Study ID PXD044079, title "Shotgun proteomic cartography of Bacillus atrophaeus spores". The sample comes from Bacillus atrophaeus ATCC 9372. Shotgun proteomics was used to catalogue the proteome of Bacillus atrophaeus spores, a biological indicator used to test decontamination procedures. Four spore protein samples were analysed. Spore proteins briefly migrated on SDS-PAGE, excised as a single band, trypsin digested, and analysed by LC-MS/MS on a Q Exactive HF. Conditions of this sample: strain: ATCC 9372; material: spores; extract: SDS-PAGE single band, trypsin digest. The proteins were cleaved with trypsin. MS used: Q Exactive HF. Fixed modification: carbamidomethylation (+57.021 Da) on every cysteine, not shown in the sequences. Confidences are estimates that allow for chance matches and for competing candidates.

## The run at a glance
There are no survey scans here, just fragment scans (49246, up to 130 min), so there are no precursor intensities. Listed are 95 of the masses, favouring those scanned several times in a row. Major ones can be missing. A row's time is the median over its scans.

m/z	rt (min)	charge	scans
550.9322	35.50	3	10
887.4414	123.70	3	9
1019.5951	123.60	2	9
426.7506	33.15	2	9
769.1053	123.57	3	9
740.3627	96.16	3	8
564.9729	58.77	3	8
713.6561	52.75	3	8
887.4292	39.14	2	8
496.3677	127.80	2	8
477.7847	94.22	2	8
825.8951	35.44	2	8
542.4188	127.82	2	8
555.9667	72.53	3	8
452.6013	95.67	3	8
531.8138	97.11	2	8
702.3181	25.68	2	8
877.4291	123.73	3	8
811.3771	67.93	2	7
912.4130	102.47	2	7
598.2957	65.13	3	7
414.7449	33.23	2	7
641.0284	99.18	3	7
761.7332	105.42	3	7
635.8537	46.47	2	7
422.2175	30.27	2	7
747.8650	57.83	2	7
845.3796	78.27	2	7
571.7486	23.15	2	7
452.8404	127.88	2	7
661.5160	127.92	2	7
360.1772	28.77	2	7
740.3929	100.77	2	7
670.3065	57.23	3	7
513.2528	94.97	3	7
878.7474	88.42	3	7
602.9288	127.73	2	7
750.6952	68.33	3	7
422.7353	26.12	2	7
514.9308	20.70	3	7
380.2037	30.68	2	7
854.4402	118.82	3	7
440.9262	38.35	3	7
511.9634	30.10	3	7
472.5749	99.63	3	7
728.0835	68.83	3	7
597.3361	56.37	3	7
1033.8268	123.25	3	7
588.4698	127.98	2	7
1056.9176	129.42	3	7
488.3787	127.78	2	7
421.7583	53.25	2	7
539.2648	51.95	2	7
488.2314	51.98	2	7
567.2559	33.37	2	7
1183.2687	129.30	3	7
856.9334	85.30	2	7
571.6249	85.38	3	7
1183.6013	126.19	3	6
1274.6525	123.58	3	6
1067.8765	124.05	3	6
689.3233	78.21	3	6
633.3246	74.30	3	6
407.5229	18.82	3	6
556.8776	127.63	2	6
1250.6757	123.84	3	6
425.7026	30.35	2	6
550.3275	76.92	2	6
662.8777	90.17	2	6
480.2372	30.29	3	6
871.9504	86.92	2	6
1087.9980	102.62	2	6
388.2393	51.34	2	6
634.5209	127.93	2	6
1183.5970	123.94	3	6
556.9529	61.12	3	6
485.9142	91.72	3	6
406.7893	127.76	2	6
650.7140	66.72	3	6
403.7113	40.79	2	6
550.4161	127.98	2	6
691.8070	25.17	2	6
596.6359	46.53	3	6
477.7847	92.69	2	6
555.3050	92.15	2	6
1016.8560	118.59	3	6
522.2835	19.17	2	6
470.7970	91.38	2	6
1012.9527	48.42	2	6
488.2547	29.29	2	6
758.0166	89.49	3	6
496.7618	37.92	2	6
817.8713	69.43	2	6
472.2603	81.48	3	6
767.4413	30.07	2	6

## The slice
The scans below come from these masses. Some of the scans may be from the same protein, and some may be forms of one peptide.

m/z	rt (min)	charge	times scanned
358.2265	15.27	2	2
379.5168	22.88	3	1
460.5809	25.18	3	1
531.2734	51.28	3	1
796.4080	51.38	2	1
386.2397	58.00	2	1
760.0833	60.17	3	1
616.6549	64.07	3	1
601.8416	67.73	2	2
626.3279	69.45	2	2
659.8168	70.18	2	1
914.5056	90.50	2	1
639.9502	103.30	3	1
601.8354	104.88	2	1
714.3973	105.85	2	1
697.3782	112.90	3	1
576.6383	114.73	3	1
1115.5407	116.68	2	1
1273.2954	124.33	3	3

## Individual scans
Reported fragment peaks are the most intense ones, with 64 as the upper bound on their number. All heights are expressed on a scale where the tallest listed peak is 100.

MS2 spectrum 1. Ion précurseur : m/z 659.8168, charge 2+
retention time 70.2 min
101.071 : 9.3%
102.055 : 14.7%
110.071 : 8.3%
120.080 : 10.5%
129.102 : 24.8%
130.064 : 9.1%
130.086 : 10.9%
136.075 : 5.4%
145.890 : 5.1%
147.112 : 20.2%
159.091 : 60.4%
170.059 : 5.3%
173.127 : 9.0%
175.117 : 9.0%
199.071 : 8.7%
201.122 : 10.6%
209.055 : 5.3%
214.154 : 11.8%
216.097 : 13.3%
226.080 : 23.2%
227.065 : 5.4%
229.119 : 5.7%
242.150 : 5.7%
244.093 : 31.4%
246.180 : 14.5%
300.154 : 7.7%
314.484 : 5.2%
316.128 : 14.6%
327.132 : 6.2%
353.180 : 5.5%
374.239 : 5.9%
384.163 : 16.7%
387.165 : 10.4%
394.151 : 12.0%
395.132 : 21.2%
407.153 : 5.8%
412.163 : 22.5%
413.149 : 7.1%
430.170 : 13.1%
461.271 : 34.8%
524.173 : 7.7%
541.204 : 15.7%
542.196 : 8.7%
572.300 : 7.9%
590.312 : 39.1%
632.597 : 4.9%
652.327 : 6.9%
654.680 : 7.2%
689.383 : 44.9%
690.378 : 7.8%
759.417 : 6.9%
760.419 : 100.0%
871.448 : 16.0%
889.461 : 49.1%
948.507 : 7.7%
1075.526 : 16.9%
Annotated peaks: 101.071 imm Q | 102.055 a(1) | 129.102 y(1)-18 | 130.086 y(1)-17 | 147.112 y(1) | 159.091 imm W | 201.122 VE-28 internal | 216.097 a(2) | 226.080 b(2)-18 | 227.065 b(2)-17 | 229.119 VE internal | 244.093 b(2) | 246.180 y(2) | 300.154 EAV internal | 316.128 WE internal | 374.239 y(3) | 387.165 WEA internal | 412.163 b(3)-18 | 413.149 b(3)-17 | 430.170 b(3) | 461.271 y(4) | 541.204 b(4)-18 | 572.300 y(5)-18 | 590.312 y(5) | 689.383 y(6) | 760.419 y(7) | 871.448 y(8)-18 | 889.461 y(8)
Likeliest peptide: ENWEAVESQVK [high]

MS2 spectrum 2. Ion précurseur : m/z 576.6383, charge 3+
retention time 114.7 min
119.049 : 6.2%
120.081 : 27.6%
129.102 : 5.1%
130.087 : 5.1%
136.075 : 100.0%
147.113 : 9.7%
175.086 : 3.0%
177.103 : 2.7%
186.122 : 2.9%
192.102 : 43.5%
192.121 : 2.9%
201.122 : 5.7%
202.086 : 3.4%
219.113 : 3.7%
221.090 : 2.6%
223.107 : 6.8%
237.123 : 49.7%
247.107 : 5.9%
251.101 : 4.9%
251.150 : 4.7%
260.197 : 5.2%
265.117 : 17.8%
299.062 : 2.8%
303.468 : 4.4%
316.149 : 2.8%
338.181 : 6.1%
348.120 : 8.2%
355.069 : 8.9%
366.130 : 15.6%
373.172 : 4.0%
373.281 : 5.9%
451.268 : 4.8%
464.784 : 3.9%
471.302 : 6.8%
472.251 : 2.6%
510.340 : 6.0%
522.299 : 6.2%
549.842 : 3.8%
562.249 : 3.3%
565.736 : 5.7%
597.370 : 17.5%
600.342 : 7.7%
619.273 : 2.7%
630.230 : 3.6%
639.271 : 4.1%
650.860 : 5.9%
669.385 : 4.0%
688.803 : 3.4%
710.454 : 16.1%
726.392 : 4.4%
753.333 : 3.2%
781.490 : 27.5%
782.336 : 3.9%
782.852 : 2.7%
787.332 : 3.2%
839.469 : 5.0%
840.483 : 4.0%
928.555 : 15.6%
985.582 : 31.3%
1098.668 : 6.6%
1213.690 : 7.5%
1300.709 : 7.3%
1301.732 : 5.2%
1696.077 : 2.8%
Annotated peaks: 120.081 imm F | 129.102 y(1)-18 | 130.087 y(1)-17 | 136.075 imm Y | 147.113 y(1) | 201.122 LS internal | 219.113 FA internal | 223.107 YS-28 internal | 237.123 a(2) | 247.107 b(2)-18 | 251.101 YS internal | 251.150 HL internal | 260.197 y(2) | 265.117 b(2) | 316.149 SDL internal | 338.181 LSH internal | 348.120 YSD-18 internal | 366.130 YSD internal | 373.172 SDLG internal | 373.281 y(3) | 451.268 LSHL internal | 464.784 y(8)^2 | 510.340 y(4) | 549.842 y(10)^2 | 597.370 y(5) | 630.230 b(5) | 650.860 y(12)^2 | 710.454 y(6) | 781.490 y(7) | 782.336 b(7)-18 | 928.555 y(8) | 985.582 y(9) | 1098.668 y(10) | 1213.690 y(11) | 1300.709 y(12)
Likeliest peptide: YTYSDLGFALSHLLK [high]

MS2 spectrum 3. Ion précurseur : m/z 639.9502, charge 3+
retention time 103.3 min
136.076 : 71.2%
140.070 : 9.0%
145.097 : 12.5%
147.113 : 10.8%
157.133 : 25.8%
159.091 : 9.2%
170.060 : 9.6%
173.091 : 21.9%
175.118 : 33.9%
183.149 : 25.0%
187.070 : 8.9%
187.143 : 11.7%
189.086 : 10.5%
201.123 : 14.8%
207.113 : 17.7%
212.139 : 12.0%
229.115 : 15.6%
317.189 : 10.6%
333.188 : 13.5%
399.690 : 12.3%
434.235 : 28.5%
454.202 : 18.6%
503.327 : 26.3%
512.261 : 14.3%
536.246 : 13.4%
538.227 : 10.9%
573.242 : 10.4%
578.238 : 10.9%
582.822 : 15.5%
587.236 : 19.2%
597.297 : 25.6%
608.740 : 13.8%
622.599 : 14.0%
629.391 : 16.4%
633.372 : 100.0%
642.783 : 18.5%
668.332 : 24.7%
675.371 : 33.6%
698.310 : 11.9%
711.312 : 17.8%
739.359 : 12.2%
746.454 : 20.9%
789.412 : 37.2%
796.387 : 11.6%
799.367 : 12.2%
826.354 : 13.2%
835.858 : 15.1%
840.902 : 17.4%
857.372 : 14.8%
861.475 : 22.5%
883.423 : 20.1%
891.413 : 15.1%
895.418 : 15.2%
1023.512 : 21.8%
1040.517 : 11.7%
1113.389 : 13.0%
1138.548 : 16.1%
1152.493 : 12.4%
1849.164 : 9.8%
Annotated peaks: -
Likeliest peptide: unknown

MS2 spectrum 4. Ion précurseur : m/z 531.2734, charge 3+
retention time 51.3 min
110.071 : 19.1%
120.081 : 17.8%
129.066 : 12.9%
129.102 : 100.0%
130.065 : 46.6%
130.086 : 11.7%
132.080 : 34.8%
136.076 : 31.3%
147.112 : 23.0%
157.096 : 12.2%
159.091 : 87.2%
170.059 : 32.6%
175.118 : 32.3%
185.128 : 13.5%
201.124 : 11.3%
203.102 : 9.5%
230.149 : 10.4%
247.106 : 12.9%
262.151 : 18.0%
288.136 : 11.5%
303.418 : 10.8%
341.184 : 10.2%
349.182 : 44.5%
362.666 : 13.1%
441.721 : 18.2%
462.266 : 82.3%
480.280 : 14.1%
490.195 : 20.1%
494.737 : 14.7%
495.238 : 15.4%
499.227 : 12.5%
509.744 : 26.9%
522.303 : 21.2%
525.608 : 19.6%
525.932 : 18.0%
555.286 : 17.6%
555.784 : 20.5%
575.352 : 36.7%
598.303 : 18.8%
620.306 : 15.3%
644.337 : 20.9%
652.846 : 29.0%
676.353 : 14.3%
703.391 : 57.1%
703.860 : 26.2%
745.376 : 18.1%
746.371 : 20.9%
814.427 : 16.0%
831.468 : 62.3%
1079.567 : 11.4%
Annotated peaks: 159.091 imm W | 175.118 y(1) | 262.151 y(2) | 288.136 b(2) | 349.182 y(3) | 462.266 y(4) | 480.280 y(8)^2 | 522.303 y(9)-17^2 | 575.352 y(5) | 644.337 y(11)-17^2 | 652.846 y(11)^2 | 831.468 y(7)
Likeliest peptide: WTEDTKQQILSSR [high]

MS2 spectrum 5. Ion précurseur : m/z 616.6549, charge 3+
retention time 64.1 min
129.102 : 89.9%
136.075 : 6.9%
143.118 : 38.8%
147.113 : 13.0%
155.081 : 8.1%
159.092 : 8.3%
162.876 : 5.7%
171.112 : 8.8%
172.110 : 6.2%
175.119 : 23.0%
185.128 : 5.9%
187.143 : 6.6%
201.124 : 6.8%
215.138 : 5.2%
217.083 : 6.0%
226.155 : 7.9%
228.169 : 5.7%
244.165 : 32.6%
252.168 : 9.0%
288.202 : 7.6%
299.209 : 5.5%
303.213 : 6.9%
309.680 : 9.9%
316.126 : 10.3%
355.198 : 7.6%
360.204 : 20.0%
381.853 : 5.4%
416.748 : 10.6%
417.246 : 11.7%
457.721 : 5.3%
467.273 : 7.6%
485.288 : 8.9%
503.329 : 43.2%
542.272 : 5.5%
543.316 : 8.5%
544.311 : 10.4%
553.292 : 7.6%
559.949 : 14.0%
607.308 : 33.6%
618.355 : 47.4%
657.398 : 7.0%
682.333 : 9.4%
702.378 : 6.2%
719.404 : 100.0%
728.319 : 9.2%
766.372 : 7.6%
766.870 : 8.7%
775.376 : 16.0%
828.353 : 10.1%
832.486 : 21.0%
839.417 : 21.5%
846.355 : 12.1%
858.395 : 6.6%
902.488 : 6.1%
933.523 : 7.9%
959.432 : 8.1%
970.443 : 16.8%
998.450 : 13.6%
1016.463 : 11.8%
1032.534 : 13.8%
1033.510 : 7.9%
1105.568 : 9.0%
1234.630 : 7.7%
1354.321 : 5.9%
Annotated peaks: 143.118 a(2) | 159.092 imm W | 171.112 b(2) | 175.119 y(1) | 187.143 TI-28 internal | 201.124 SL internal | 215.138 TI internal | 217.083 TD internal | 228.169 VK internal | 252.168 y(4)^2 | 299.209 b(3) | 303.213 y(2) | 309.680 y(5)^2 | 316.126 WE internal | 360.204 y(6)^2 | 416.748 y(7)^2 | 467.273 y(8)^2 | 485.288 b(4) | 503.329 y(4) | 553.292 y(10)^2 | 559.949 y(14)^3 | 618.355 y(5) | 682.333 y(12)^2 | 702.378 y(6)-17 | 719.404 y(6) | 766.372 y(13)-18^2 | 766.870 y(13)-17^2 | 775.376 y(13)^2 | 832.486 y(7) | 839.417 y(14)^2 | 858.395 b(7) | 933.523 y(8) | 998.450 b(9)-18 | 1016.463 b(9) | 1105.568 y(10) | 1234.630 y(11)
Likeliest peptide: AVKWEEDGTITDSLKR [high]

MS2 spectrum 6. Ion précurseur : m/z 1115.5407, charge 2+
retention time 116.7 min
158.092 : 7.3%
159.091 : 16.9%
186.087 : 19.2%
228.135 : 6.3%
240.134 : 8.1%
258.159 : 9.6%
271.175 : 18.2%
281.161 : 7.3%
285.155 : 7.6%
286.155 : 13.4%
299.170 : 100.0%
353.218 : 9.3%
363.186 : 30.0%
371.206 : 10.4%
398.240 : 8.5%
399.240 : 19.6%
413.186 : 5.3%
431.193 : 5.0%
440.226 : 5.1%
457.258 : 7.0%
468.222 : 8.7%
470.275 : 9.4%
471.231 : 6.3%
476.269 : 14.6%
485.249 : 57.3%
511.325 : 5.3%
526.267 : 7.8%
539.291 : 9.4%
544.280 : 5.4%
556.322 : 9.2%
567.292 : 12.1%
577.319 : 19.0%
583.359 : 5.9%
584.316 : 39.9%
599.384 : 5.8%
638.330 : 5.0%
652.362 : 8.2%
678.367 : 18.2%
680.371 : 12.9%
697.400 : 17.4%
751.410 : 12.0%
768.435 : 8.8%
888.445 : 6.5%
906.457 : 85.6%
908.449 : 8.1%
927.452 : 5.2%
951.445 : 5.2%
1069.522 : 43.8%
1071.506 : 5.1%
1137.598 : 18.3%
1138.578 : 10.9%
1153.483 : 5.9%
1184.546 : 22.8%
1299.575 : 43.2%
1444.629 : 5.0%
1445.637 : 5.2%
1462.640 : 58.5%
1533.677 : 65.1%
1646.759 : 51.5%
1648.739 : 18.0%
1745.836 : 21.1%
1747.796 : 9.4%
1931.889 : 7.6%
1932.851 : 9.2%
Annotated peaks: 158.092 a(2) | 159.091 imm W | 186.087 b(2) | 258.159 WV-28 internal | 271.175 a(3) | 281.161 b(3)-18 | 286.155 WV internal | 299.170 b(3) | 363.186 y(3) | 371.206 ALW internal | 399.240 LWV internal | 431.193 PMTT internal | 457.258 a(4) | 468.222 b(4)-17 | 470.275 ALWV internal | 476.269 y(4) | 485.249 b(4) | 544.280 PMTTI internal | 556.322 a(5) | 567.292 b(5)-17 | 577.319 y(5) | 584.316 b(5) | 678.367 y(6) | 680.371 b(6)-17 | 697.400 b(6) | 751.410 b(7)-17 | 768.435 b(7) | 888.445 y(8)-18 | 906.457 y(8) | 1069.522 y(9) | 1184.546 y(10) | 1299.575 y(11) | 1444.629 y(12)-18 | 1445.637 y(12)-18 isotope | 1462.640 y(12) | 1533.677 y(13) | 1646.759 y(14) | 1745.836 y(15) | 1931.889 y(16)
Likeliest peptide: NALWVLAYDDYPMTTISEK [high]

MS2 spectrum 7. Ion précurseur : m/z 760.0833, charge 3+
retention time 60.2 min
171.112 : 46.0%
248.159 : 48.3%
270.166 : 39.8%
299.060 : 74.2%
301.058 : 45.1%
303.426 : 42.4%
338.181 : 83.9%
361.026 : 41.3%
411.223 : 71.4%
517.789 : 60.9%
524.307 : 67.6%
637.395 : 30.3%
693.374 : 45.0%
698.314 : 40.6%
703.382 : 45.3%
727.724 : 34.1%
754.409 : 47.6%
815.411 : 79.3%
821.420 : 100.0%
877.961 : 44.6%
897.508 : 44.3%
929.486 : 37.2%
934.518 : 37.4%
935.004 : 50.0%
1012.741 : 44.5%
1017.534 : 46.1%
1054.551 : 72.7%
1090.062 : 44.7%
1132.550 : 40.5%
Annotated peaks: 171.112 b(2) | 248.159 y(2) | 411.223 y(3) | 517.789 b(10)^2 | 524.307 y(4) | 637.395 y(5) | 703.382 y(18)^3 | 754.409 parent-17^3 | 821.420 b(15)^2 | 877.961 b(16)^2 | 897.508 b(9) | 934.518 b(17)^2 | 1017.534 y(8) | 1054.551 y(18)^2
Likeliest peptide: VASLALRGEHINDQHIIYTK [fairly high]

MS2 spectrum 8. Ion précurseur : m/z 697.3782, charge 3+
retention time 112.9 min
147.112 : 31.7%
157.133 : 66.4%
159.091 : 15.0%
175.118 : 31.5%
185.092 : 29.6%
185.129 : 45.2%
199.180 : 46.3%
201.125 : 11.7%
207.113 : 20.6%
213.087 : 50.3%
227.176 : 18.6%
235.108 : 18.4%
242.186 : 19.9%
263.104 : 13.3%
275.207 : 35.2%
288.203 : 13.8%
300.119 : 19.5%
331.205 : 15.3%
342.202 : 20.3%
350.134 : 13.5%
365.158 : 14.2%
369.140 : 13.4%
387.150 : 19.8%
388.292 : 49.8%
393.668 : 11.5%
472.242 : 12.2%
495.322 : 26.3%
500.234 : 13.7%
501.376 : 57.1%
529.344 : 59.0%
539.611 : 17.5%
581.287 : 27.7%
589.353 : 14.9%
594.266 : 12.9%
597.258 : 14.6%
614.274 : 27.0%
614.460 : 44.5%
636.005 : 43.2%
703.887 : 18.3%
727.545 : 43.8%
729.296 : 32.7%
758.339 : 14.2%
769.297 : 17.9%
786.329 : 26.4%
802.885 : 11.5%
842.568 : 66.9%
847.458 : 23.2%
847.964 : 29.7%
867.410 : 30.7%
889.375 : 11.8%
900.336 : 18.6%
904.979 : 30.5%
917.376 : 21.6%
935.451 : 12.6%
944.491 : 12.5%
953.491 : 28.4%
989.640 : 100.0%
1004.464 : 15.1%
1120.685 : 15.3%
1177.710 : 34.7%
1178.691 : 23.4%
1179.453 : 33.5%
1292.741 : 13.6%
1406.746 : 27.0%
Annotated peaks: 147.112 y(1) | 157.133 a(2) | 185.092 PD-28 internal | 185.129 b(2) | 199.180 LI-28 internal | 201.125 SL internal | 213.087 PD internal | 227.176 LI internal | 235.108 FD-28 internal | 242.186 LK internal | 263.104 FD internal | 275.207 y(2) | 300.119 PDS internal | 342.202 DLI internal | 387.150 PDSS internal | 388.292 y(3) | 495.322 y(8)^2 | 500.234 PDSSL internal | 501.376 y(4) | 589.353 y(10)^2 | 614.274 PDSSLN internal | 614.460 y(5) | 636.005 y(17)^3 | 703.887 y(12)^2 | 727.545 y(6) | 842.568 y(7) | 847.458 y(15)^2 | 847.964 y(15)^2 isotope | 904.979 y(16)^2 | 944.491 y(17)-18^2 | 953.491 y(17)^2 | 989.640 y(8) | 1120.685 y(9) | 1177.710 y(10) | 1292.741 y(11) | 1406.746 y(12)
Likeliest peptide: LAPDSSLNDGMFDLIILKK [high]

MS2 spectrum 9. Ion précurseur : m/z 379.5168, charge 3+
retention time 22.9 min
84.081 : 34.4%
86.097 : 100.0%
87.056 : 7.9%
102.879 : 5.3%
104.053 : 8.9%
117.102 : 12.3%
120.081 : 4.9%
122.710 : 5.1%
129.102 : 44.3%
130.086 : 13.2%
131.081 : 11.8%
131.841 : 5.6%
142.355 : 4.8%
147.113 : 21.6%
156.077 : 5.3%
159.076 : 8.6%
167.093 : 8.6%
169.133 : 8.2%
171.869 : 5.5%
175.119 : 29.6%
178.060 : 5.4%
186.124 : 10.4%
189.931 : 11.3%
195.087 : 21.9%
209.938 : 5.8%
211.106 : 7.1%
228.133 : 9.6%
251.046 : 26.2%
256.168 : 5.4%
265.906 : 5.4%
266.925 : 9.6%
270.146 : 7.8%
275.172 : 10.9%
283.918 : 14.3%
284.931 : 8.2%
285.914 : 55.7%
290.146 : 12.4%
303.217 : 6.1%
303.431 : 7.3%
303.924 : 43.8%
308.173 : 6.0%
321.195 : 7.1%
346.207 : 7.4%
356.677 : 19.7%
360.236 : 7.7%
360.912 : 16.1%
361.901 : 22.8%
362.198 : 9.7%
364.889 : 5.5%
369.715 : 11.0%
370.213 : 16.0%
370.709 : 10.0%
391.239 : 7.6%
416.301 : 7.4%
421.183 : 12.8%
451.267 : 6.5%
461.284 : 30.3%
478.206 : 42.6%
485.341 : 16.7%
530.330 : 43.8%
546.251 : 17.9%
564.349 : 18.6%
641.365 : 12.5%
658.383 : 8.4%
Annotated peaks: 84.081 imm K-17 | 86.097 imm L/I | 104.053 imm M | 175.119 y(1) | 186.124 b(2) | 270.146 b(3)-17 | 290.146 y(2) | 421.183 y(3) | 478.206 y(4) | 546.251 b(6)
Likeliest peptide: GKTGSDLGMDR [high]
Apparently also in the isolation window: VQALAGAK, 2+, precursor 379.23. Ions: 147.113 y(1) | 228.133 b(2) | 275.172 y(3) | 346.207 y(4) | 530.330 y(6) | 658.383 y(7)

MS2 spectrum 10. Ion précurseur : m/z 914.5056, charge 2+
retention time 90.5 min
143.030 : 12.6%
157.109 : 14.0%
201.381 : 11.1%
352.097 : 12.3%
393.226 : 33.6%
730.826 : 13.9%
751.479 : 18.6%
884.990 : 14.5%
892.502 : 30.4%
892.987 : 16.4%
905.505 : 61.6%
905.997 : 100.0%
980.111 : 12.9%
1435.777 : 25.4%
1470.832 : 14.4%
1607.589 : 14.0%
Annotated peaks: 157.109 y(1)-18 | 393.226 y(3) | 751.479 b(7) | 905.505 parent-18^2 | 905.997 parent-17^2 | 1435.777 b(14)
Likeliest peptide: RPTLGIIPVGTTNDFAR [low]

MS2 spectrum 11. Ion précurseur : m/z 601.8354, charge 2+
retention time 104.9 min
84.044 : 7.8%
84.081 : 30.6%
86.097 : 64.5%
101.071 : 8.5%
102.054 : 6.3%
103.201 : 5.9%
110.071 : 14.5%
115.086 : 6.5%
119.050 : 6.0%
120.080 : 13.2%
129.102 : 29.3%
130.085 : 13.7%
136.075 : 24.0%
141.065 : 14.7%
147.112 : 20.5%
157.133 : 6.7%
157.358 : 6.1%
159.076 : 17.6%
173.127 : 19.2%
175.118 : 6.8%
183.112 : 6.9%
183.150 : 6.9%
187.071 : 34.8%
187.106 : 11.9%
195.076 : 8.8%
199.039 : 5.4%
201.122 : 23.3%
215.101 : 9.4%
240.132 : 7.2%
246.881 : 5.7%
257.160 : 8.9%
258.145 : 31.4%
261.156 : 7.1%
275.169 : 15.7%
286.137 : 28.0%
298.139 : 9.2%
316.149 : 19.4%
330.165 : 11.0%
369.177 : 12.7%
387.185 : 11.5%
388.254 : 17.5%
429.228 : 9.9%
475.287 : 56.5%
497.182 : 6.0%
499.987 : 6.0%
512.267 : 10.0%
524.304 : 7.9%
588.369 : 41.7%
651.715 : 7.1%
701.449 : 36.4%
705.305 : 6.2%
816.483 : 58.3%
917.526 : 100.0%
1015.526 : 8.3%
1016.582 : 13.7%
Annotated peaks: 84.044 imm Q-17 | 84.081 imm K-17 | 86.097 imm L/I | 101.071 imm Q | 129.102 y(1)-18 | 130.085 y(1)-17 | 147.112 y(1) | 159.076 a(2) | 173.127 VT-28 internal | 183.112 VT-18 internal | 187.071 b(2) | 187.106 DV-28 internal | 201.122 VT internal | 215.101 DV internal | 257.160 y(2)-18 | 258.145 a(3) | 275.169 y(2) | 286.137 b(3) | 298.139 DVT-18 internal | 316.149 DVT internal | 330.165 TDL internal | 369.177 b(4)-18 | 387.185 b(4) | 388.254 y(3) | 475.287 y(4) | 588.369 y(5) | 701.449 y(6) | 816.483 y(7) | 917.526 y(8) | 1016.582 y(9)
Likeliest peptide: ADVTDLLSLQK [high]

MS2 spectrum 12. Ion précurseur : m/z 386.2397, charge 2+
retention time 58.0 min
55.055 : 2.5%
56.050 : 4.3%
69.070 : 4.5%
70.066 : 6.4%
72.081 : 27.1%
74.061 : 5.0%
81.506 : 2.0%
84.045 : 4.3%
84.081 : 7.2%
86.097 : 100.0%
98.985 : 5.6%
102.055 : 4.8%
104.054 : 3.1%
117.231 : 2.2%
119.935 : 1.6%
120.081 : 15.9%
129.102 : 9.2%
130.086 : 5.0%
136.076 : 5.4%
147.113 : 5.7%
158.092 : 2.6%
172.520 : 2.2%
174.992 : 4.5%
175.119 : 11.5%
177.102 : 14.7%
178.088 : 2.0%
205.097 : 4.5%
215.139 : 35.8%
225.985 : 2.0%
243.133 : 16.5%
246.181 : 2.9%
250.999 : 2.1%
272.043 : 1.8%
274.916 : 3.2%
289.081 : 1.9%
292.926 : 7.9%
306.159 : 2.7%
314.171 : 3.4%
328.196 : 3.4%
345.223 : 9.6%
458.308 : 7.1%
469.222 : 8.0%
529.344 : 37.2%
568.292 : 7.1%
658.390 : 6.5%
Annotated peaks: 84.045 imm E-18 | 86.097 imm L/I | 102.055 imm E | 158.092 y(1)-17 | 175.119 y(1) | 215.139 a(2) | 243.133 b(2) | 314.171 b(3) | 328.196 y(3)-17 | 345.223 y(3) | 458.308 y(4) | 529.344 y(5) | 658.390 y(6)
Likeliest peptide: IEALGIR [high]

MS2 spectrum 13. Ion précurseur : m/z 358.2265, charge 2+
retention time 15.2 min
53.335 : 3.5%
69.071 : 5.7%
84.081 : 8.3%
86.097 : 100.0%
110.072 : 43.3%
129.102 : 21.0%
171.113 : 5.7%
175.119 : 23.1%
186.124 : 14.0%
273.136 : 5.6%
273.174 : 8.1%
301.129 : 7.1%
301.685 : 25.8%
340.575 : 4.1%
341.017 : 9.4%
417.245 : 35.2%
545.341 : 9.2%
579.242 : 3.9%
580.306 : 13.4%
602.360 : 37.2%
Annotated peaks: 84.081 imm K-17 | 86.097 imm L/I | 129.102 y(1)-18 | 171.113 b(2) | 273.174 y(5)^2 | 417.245 y(4) | 545.341 y(5)
Likeliest peptide: GIKQAAK [medium]

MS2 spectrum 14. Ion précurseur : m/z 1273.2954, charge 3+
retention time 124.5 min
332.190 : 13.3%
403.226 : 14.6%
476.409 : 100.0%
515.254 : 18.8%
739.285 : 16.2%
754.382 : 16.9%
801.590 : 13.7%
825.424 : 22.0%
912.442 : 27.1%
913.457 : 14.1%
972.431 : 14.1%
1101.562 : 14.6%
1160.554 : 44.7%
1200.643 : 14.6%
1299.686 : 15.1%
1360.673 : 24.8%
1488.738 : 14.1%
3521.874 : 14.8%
Annotated peaks: -
Likeliest peptide: no confident match

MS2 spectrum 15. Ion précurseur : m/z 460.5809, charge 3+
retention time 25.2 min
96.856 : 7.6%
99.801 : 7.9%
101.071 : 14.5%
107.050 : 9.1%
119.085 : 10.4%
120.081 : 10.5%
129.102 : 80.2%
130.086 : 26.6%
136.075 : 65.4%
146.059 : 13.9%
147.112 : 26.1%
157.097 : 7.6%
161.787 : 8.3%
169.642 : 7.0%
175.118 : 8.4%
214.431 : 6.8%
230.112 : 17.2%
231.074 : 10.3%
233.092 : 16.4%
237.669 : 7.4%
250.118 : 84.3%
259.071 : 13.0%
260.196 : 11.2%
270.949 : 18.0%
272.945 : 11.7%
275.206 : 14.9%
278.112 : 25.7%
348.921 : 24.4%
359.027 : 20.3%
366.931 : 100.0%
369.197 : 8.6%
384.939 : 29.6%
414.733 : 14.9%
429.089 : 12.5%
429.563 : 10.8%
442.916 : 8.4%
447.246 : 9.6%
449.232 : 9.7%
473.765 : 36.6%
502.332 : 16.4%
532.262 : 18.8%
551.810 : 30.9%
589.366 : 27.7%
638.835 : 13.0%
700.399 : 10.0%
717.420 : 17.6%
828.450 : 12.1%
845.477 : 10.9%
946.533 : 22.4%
Annotated peaks: 101.071 imm Q | 129.102 y(1)-18 | 130.086 y(1)-17 | 136.075 imm Y | 147.112 y(1) | 157.097 GV internal | 230.112 TQ internal | 250.118 a(2) | 275.206 y(2) | 278.112 b(2) | 414.733 y(7)-17^2 | 473.765 y(8)^2 | 502.332 y(4) | 551.810 y(10)^2 | 589.366 y(5) | 700.399 y(6)-17 | 717.420 y(6) | 828.450 y(7)-17 | 845.477 y(7) | 946.533 y(8)
Likeliest peptide: NYGVTQQSNIKK [high]

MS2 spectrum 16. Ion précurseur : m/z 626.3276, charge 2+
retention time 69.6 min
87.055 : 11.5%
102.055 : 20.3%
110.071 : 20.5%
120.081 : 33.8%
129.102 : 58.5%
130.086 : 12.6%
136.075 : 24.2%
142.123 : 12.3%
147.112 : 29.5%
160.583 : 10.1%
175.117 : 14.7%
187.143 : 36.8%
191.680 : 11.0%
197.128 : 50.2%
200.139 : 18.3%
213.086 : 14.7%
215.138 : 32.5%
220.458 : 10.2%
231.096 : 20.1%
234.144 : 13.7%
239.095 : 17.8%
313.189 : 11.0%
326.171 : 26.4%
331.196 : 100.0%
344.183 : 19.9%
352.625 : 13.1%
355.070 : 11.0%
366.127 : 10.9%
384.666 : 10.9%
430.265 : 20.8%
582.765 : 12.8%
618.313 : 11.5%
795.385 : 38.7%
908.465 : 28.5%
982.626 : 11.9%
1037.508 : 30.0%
Annotated peaks: 102.055 imm E | 129.102 y(1)-18 | 130.086 y(1)-17 | 136.075 imm Y | 147.112 y(1) | 187.143 a(2) | 197.128 b(2)-18 | 213.086 TE-18 internal | 215.138 b(2) | 231.096 TE internal | 234.144 y(2) | 313.189 y(3)-18 | 326.171 b(3)-18 | 331.196 y(3) | 344.183 b(3) | 366.127 SYD internal | 430.265 y(4) | 795.385 y(7) | 908.465 y(8) | 1037.508 y(9)
Likeliest peptide: LTELSYDVPSK [high]

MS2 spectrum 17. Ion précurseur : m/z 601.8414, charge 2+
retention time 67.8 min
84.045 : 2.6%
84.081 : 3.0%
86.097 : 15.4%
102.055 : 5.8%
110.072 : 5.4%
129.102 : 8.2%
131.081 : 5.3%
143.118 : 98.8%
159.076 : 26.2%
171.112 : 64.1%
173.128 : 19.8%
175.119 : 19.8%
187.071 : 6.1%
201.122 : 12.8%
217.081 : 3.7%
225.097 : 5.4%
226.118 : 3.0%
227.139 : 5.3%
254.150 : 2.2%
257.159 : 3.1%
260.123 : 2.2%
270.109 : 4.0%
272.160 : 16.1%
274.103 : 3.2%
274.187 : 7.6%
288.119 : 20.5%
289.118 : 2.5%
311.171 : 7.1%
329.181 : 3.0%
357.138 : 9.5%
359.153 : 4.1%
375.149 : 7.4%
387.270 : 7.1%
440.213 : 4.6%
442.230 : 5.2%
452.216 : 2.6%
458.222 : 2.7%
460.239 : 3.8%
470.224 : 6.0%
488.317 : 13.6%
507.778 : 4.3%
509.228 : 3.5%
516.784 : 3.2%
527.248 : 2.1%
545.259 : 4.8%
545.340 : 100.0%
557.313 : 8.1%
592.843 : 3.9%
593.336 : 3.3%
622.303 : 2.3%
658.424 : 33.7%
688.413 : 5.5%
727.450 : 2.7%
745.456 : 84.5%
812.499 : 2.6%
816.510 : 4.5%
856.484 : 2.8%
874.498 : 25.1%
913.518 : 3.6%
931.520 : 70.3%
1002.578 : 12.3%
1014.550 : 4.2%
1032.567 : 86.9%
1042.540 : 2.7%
Annotated peaks: 84.045 imm E-18 | 86.097 imm L/I | 102.055 imm E | 131.081 TG-28 internal | 143.118 a(2) | 159.076 TG internal | 171.112 b(2) | 173.128 VT-28 internal | 175.119 y(1) | 187.071 GE internal | 201.122 VT internal | 217.081 ES internal | 254.150 b(3)-18 | 257.159 y(2)-17 | 270.109 TGE-18 internal | 272.160 b(3) | 274.103 GES internal | 274.187 y(2) | 288.119 TGE internal | 311.171 b(4)-18 | 329.181 b(4) | 375.149 TGES internal | 387.270 y(3) | 440.213 b(5)-18 | 458.222 b(5) | 488.317 y(4) | 507.778 y(10)-18^2 | 516.784 y(10)^2 | 527.248 b(6)-18 | 545.259 b(6) | 545.340 y(5) | 557.313 y(11)-18^2 | 658.424 y(6) | 727.450 y(7)-18 | 745.456 y(7) | 856.484 y(8)-18 | 874.498 y(8) | 931.520 y(9) | 1014.550 y(10)-18 | 1032.567 y(10)
Likeliest peptide: AVTGESIGTIVR [high]

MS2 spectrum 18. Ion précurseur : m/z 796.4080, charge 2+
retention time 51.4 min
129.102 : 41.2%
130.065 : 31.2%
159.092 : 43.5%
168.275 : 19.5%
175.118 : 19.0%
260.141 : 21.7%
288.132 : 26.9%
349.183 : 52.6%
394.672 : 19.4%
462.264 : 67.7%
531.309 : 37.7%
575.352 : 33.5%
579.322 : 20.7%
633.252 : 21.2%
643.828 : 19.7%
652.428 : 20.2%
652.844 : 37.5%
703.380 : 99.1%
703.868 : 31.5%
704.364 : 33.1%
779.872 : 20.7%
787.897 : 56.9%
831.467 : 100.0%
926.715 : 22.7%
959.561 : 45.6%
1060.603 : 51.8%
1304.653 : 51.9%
The same neutral mass as scan 4, at another charge and at about the same time. The peaks in common include that scan's b(2), y(1), y(3), y(4), y(5), y(7) and y(11)^2.
Annotated peaks: 159.092 imm W | 175.118 y(1) | 260.141 a(2) | 288.132 b(2) | 349.183 y(3) | 462.264 y(4) | 575.352 y(5) | 579.322 y(10)-18^2 | 633.252 b(5) | 643.828 y(11)-18^2 | 652.844 y(11)^2 | 703.380 y(12)^2 | 787.897 parent-17^2 | 831.467 y(7) | 959.561 y(8) | 1060.603 y(9)
Likeliest peptide: WTEDTKQQILSSR [high]

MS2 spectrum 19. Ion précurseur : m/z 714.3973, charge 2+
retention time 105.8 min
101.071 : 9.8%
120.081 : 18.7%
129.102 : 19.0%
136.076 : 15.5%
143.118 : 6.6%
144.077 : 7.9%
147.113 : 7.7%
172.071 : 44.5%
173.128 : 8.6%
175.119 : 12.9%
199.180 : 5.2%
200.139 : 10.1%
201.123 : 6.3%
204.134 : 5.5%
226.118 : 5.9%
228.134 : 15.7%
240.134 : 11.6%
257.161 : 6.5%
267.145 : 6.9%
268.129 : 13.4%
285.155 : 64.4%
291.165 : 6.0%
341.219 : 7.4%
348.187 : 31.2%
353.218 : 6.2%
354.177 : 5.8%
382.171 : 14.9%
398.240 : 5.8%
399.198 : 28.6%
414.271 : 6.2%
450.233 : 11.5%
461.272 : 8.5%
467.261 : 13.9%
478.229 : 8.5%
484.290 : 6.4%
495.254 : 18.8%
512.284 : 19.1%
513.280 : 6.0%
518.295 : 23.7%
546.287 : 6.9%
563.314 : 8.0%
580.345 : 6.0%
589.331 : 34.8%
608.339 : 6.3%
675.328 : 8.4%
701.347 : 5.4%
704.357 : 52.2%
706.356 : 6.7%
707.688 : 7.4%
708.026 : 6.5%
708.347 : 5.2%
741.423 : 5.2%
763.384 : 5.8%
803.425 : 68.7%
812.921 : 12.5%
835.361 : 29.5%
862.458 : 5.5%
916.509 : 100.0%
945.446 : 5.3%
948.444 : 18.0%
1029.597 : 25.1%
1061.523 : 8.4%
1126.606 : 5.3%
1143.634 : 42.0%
Annotated peaks: 129.102 y(1)-18 | 144.077 a(2) | 147.113 y(1) | 172.071 b(2) | 200.139 LN-28 internal | 204.134 y(2) | 228.134 LN internal | 257.161 a(3) | 267.145 b(3)-18 | 268.129 b(3)-17 | 285.155 b(3) | 291.165 y(3) | 341.219 LNI internal | 348.187 y(4) | 382.171 b(4)-17 | 398.240 GLNI internal | 399.198 b(4) | 461.272 y(5) | 484.290 a(5) | 495.254 b(5)-17 | 512.284 b(5) | 518.295 y(6) | 563.314 y(12)-18^2 | 589.331 y(7) | 608.339 b(6)-17 | 704.357 y(8) | 803.425 y(9) | 916.509 y(10) | 1029.597 y(11) | 1126.606 y(12)-17 | 1143.634 y(12)
Likeliest peptide: NGLNILVDAGIGSGK [high]
Apparently also in the isolation window: ASVEKGEFTQLICEELER, 3+, precursor 713.35. Ions: 175.119 y(1) | 546.287 y(4) | 675.328 y(5) | 701.347 b(7) | 835.361 y(6) | 948.444 y(7) | 1061.523 y(8)

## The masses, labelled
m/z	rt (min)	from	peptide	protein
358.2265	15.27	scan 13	GIKQAAK (uncertain)	Dihydrolipoamide acetyltransferase component of pyruvate dehydrogenase complex (A0ABM5LTZ1), if the peptide is right
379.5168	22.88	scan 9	GKTGSDLGMDR	pyrH
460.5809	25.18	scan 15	NYGVTQQSNIKK	Metal-dependent hydrolase (A0ABN3ZE40)
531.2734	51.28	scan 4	WTEDTKQQILSSR	Nucleotide binding protein (A0ABM5LU66)
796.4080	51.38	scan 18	WTEDTKQQILSSR	Nucleotide binding protein (A0ABM5LU66)
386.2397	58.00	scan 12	IEALGIR	Nucleotide binding protein (A0ABM5LU66)
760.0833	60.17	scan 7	VASLALRGEHINDQHIIYTK	Lipid kinase (A0ABM5LTP7)
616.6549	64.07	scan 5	AVKWEEDGTITDSLKR	Metal-dependent hydrolase (A0ABN3ZE40)
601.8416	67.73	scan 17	AVTGESIGTIVR	pyrH
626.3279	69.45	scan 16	LTELSYDVPSK	Lipid kinase (A0ABM5LTP7)
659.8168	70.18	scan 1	ENWEAVESQVK	Metal-dependent hydrolase (A0ABN3ZE40)
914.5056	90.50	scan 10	RPTLGIIPVGTTNDFAR (uncertain)	Lipid kinase (A0ABM5LTP7), if the peptide is right
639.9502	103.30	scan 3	unknown	-
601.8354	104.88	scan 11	ADVTDLLSLQK	Dihydrolipoamide acetyltransferase component of pyruvate dehydrogenase complex (A0ABM5LTZ1)
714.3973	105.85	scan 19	NGLNILVDAGIGSGK	Metal-dependent hydrolase (A0ABN3ZE40)
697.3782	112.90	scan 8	LAPDSSLNDGMFDLIILKK	Lipid kinase (A0ABM5LTP7)
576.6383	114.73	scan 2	YTYSDLGFALSHLLK	Nucleotide binding protein (A0ABM5LU66)
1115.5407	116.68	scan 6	NALWVLAYDDYPMTTISEK	Metal-dependent hydrolase (A0ABN3ZE40)
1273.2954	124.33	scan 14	unknown	-

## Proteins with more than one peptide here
- Scans 1, 5, 6, 15 and 19: 5 peptides of Metal-dependent hydrolase (BATR1942_12750, A0ABN3ZE40). These scans cover residues 59-73, 81-92, 161-171, 221-239 and 263-278 of its 281 residues.
- Scans 2, 4, 12 and 18: 3 peptides of Nucleotide binding protein (BATR1942_01820, A0ABM5LU66). These scans cover residues 76-88, 152-158 and 284-298 of its 303 residues.
- Scans 7, 8 and 16: 3 peptides of Lipid kinase (BATR1942_00895, A0ABM5LTP7). These scans cover residues 142-152, 208-226 and 235-254 of its 303 residues. Scan 10 may belong here too.
- Scans 9 and 17: 2 peptides of Uridylate kinase (pyrH, A0ABM5LWD0). These scans cover residues 60-70 and 227-238 of its 240 residues.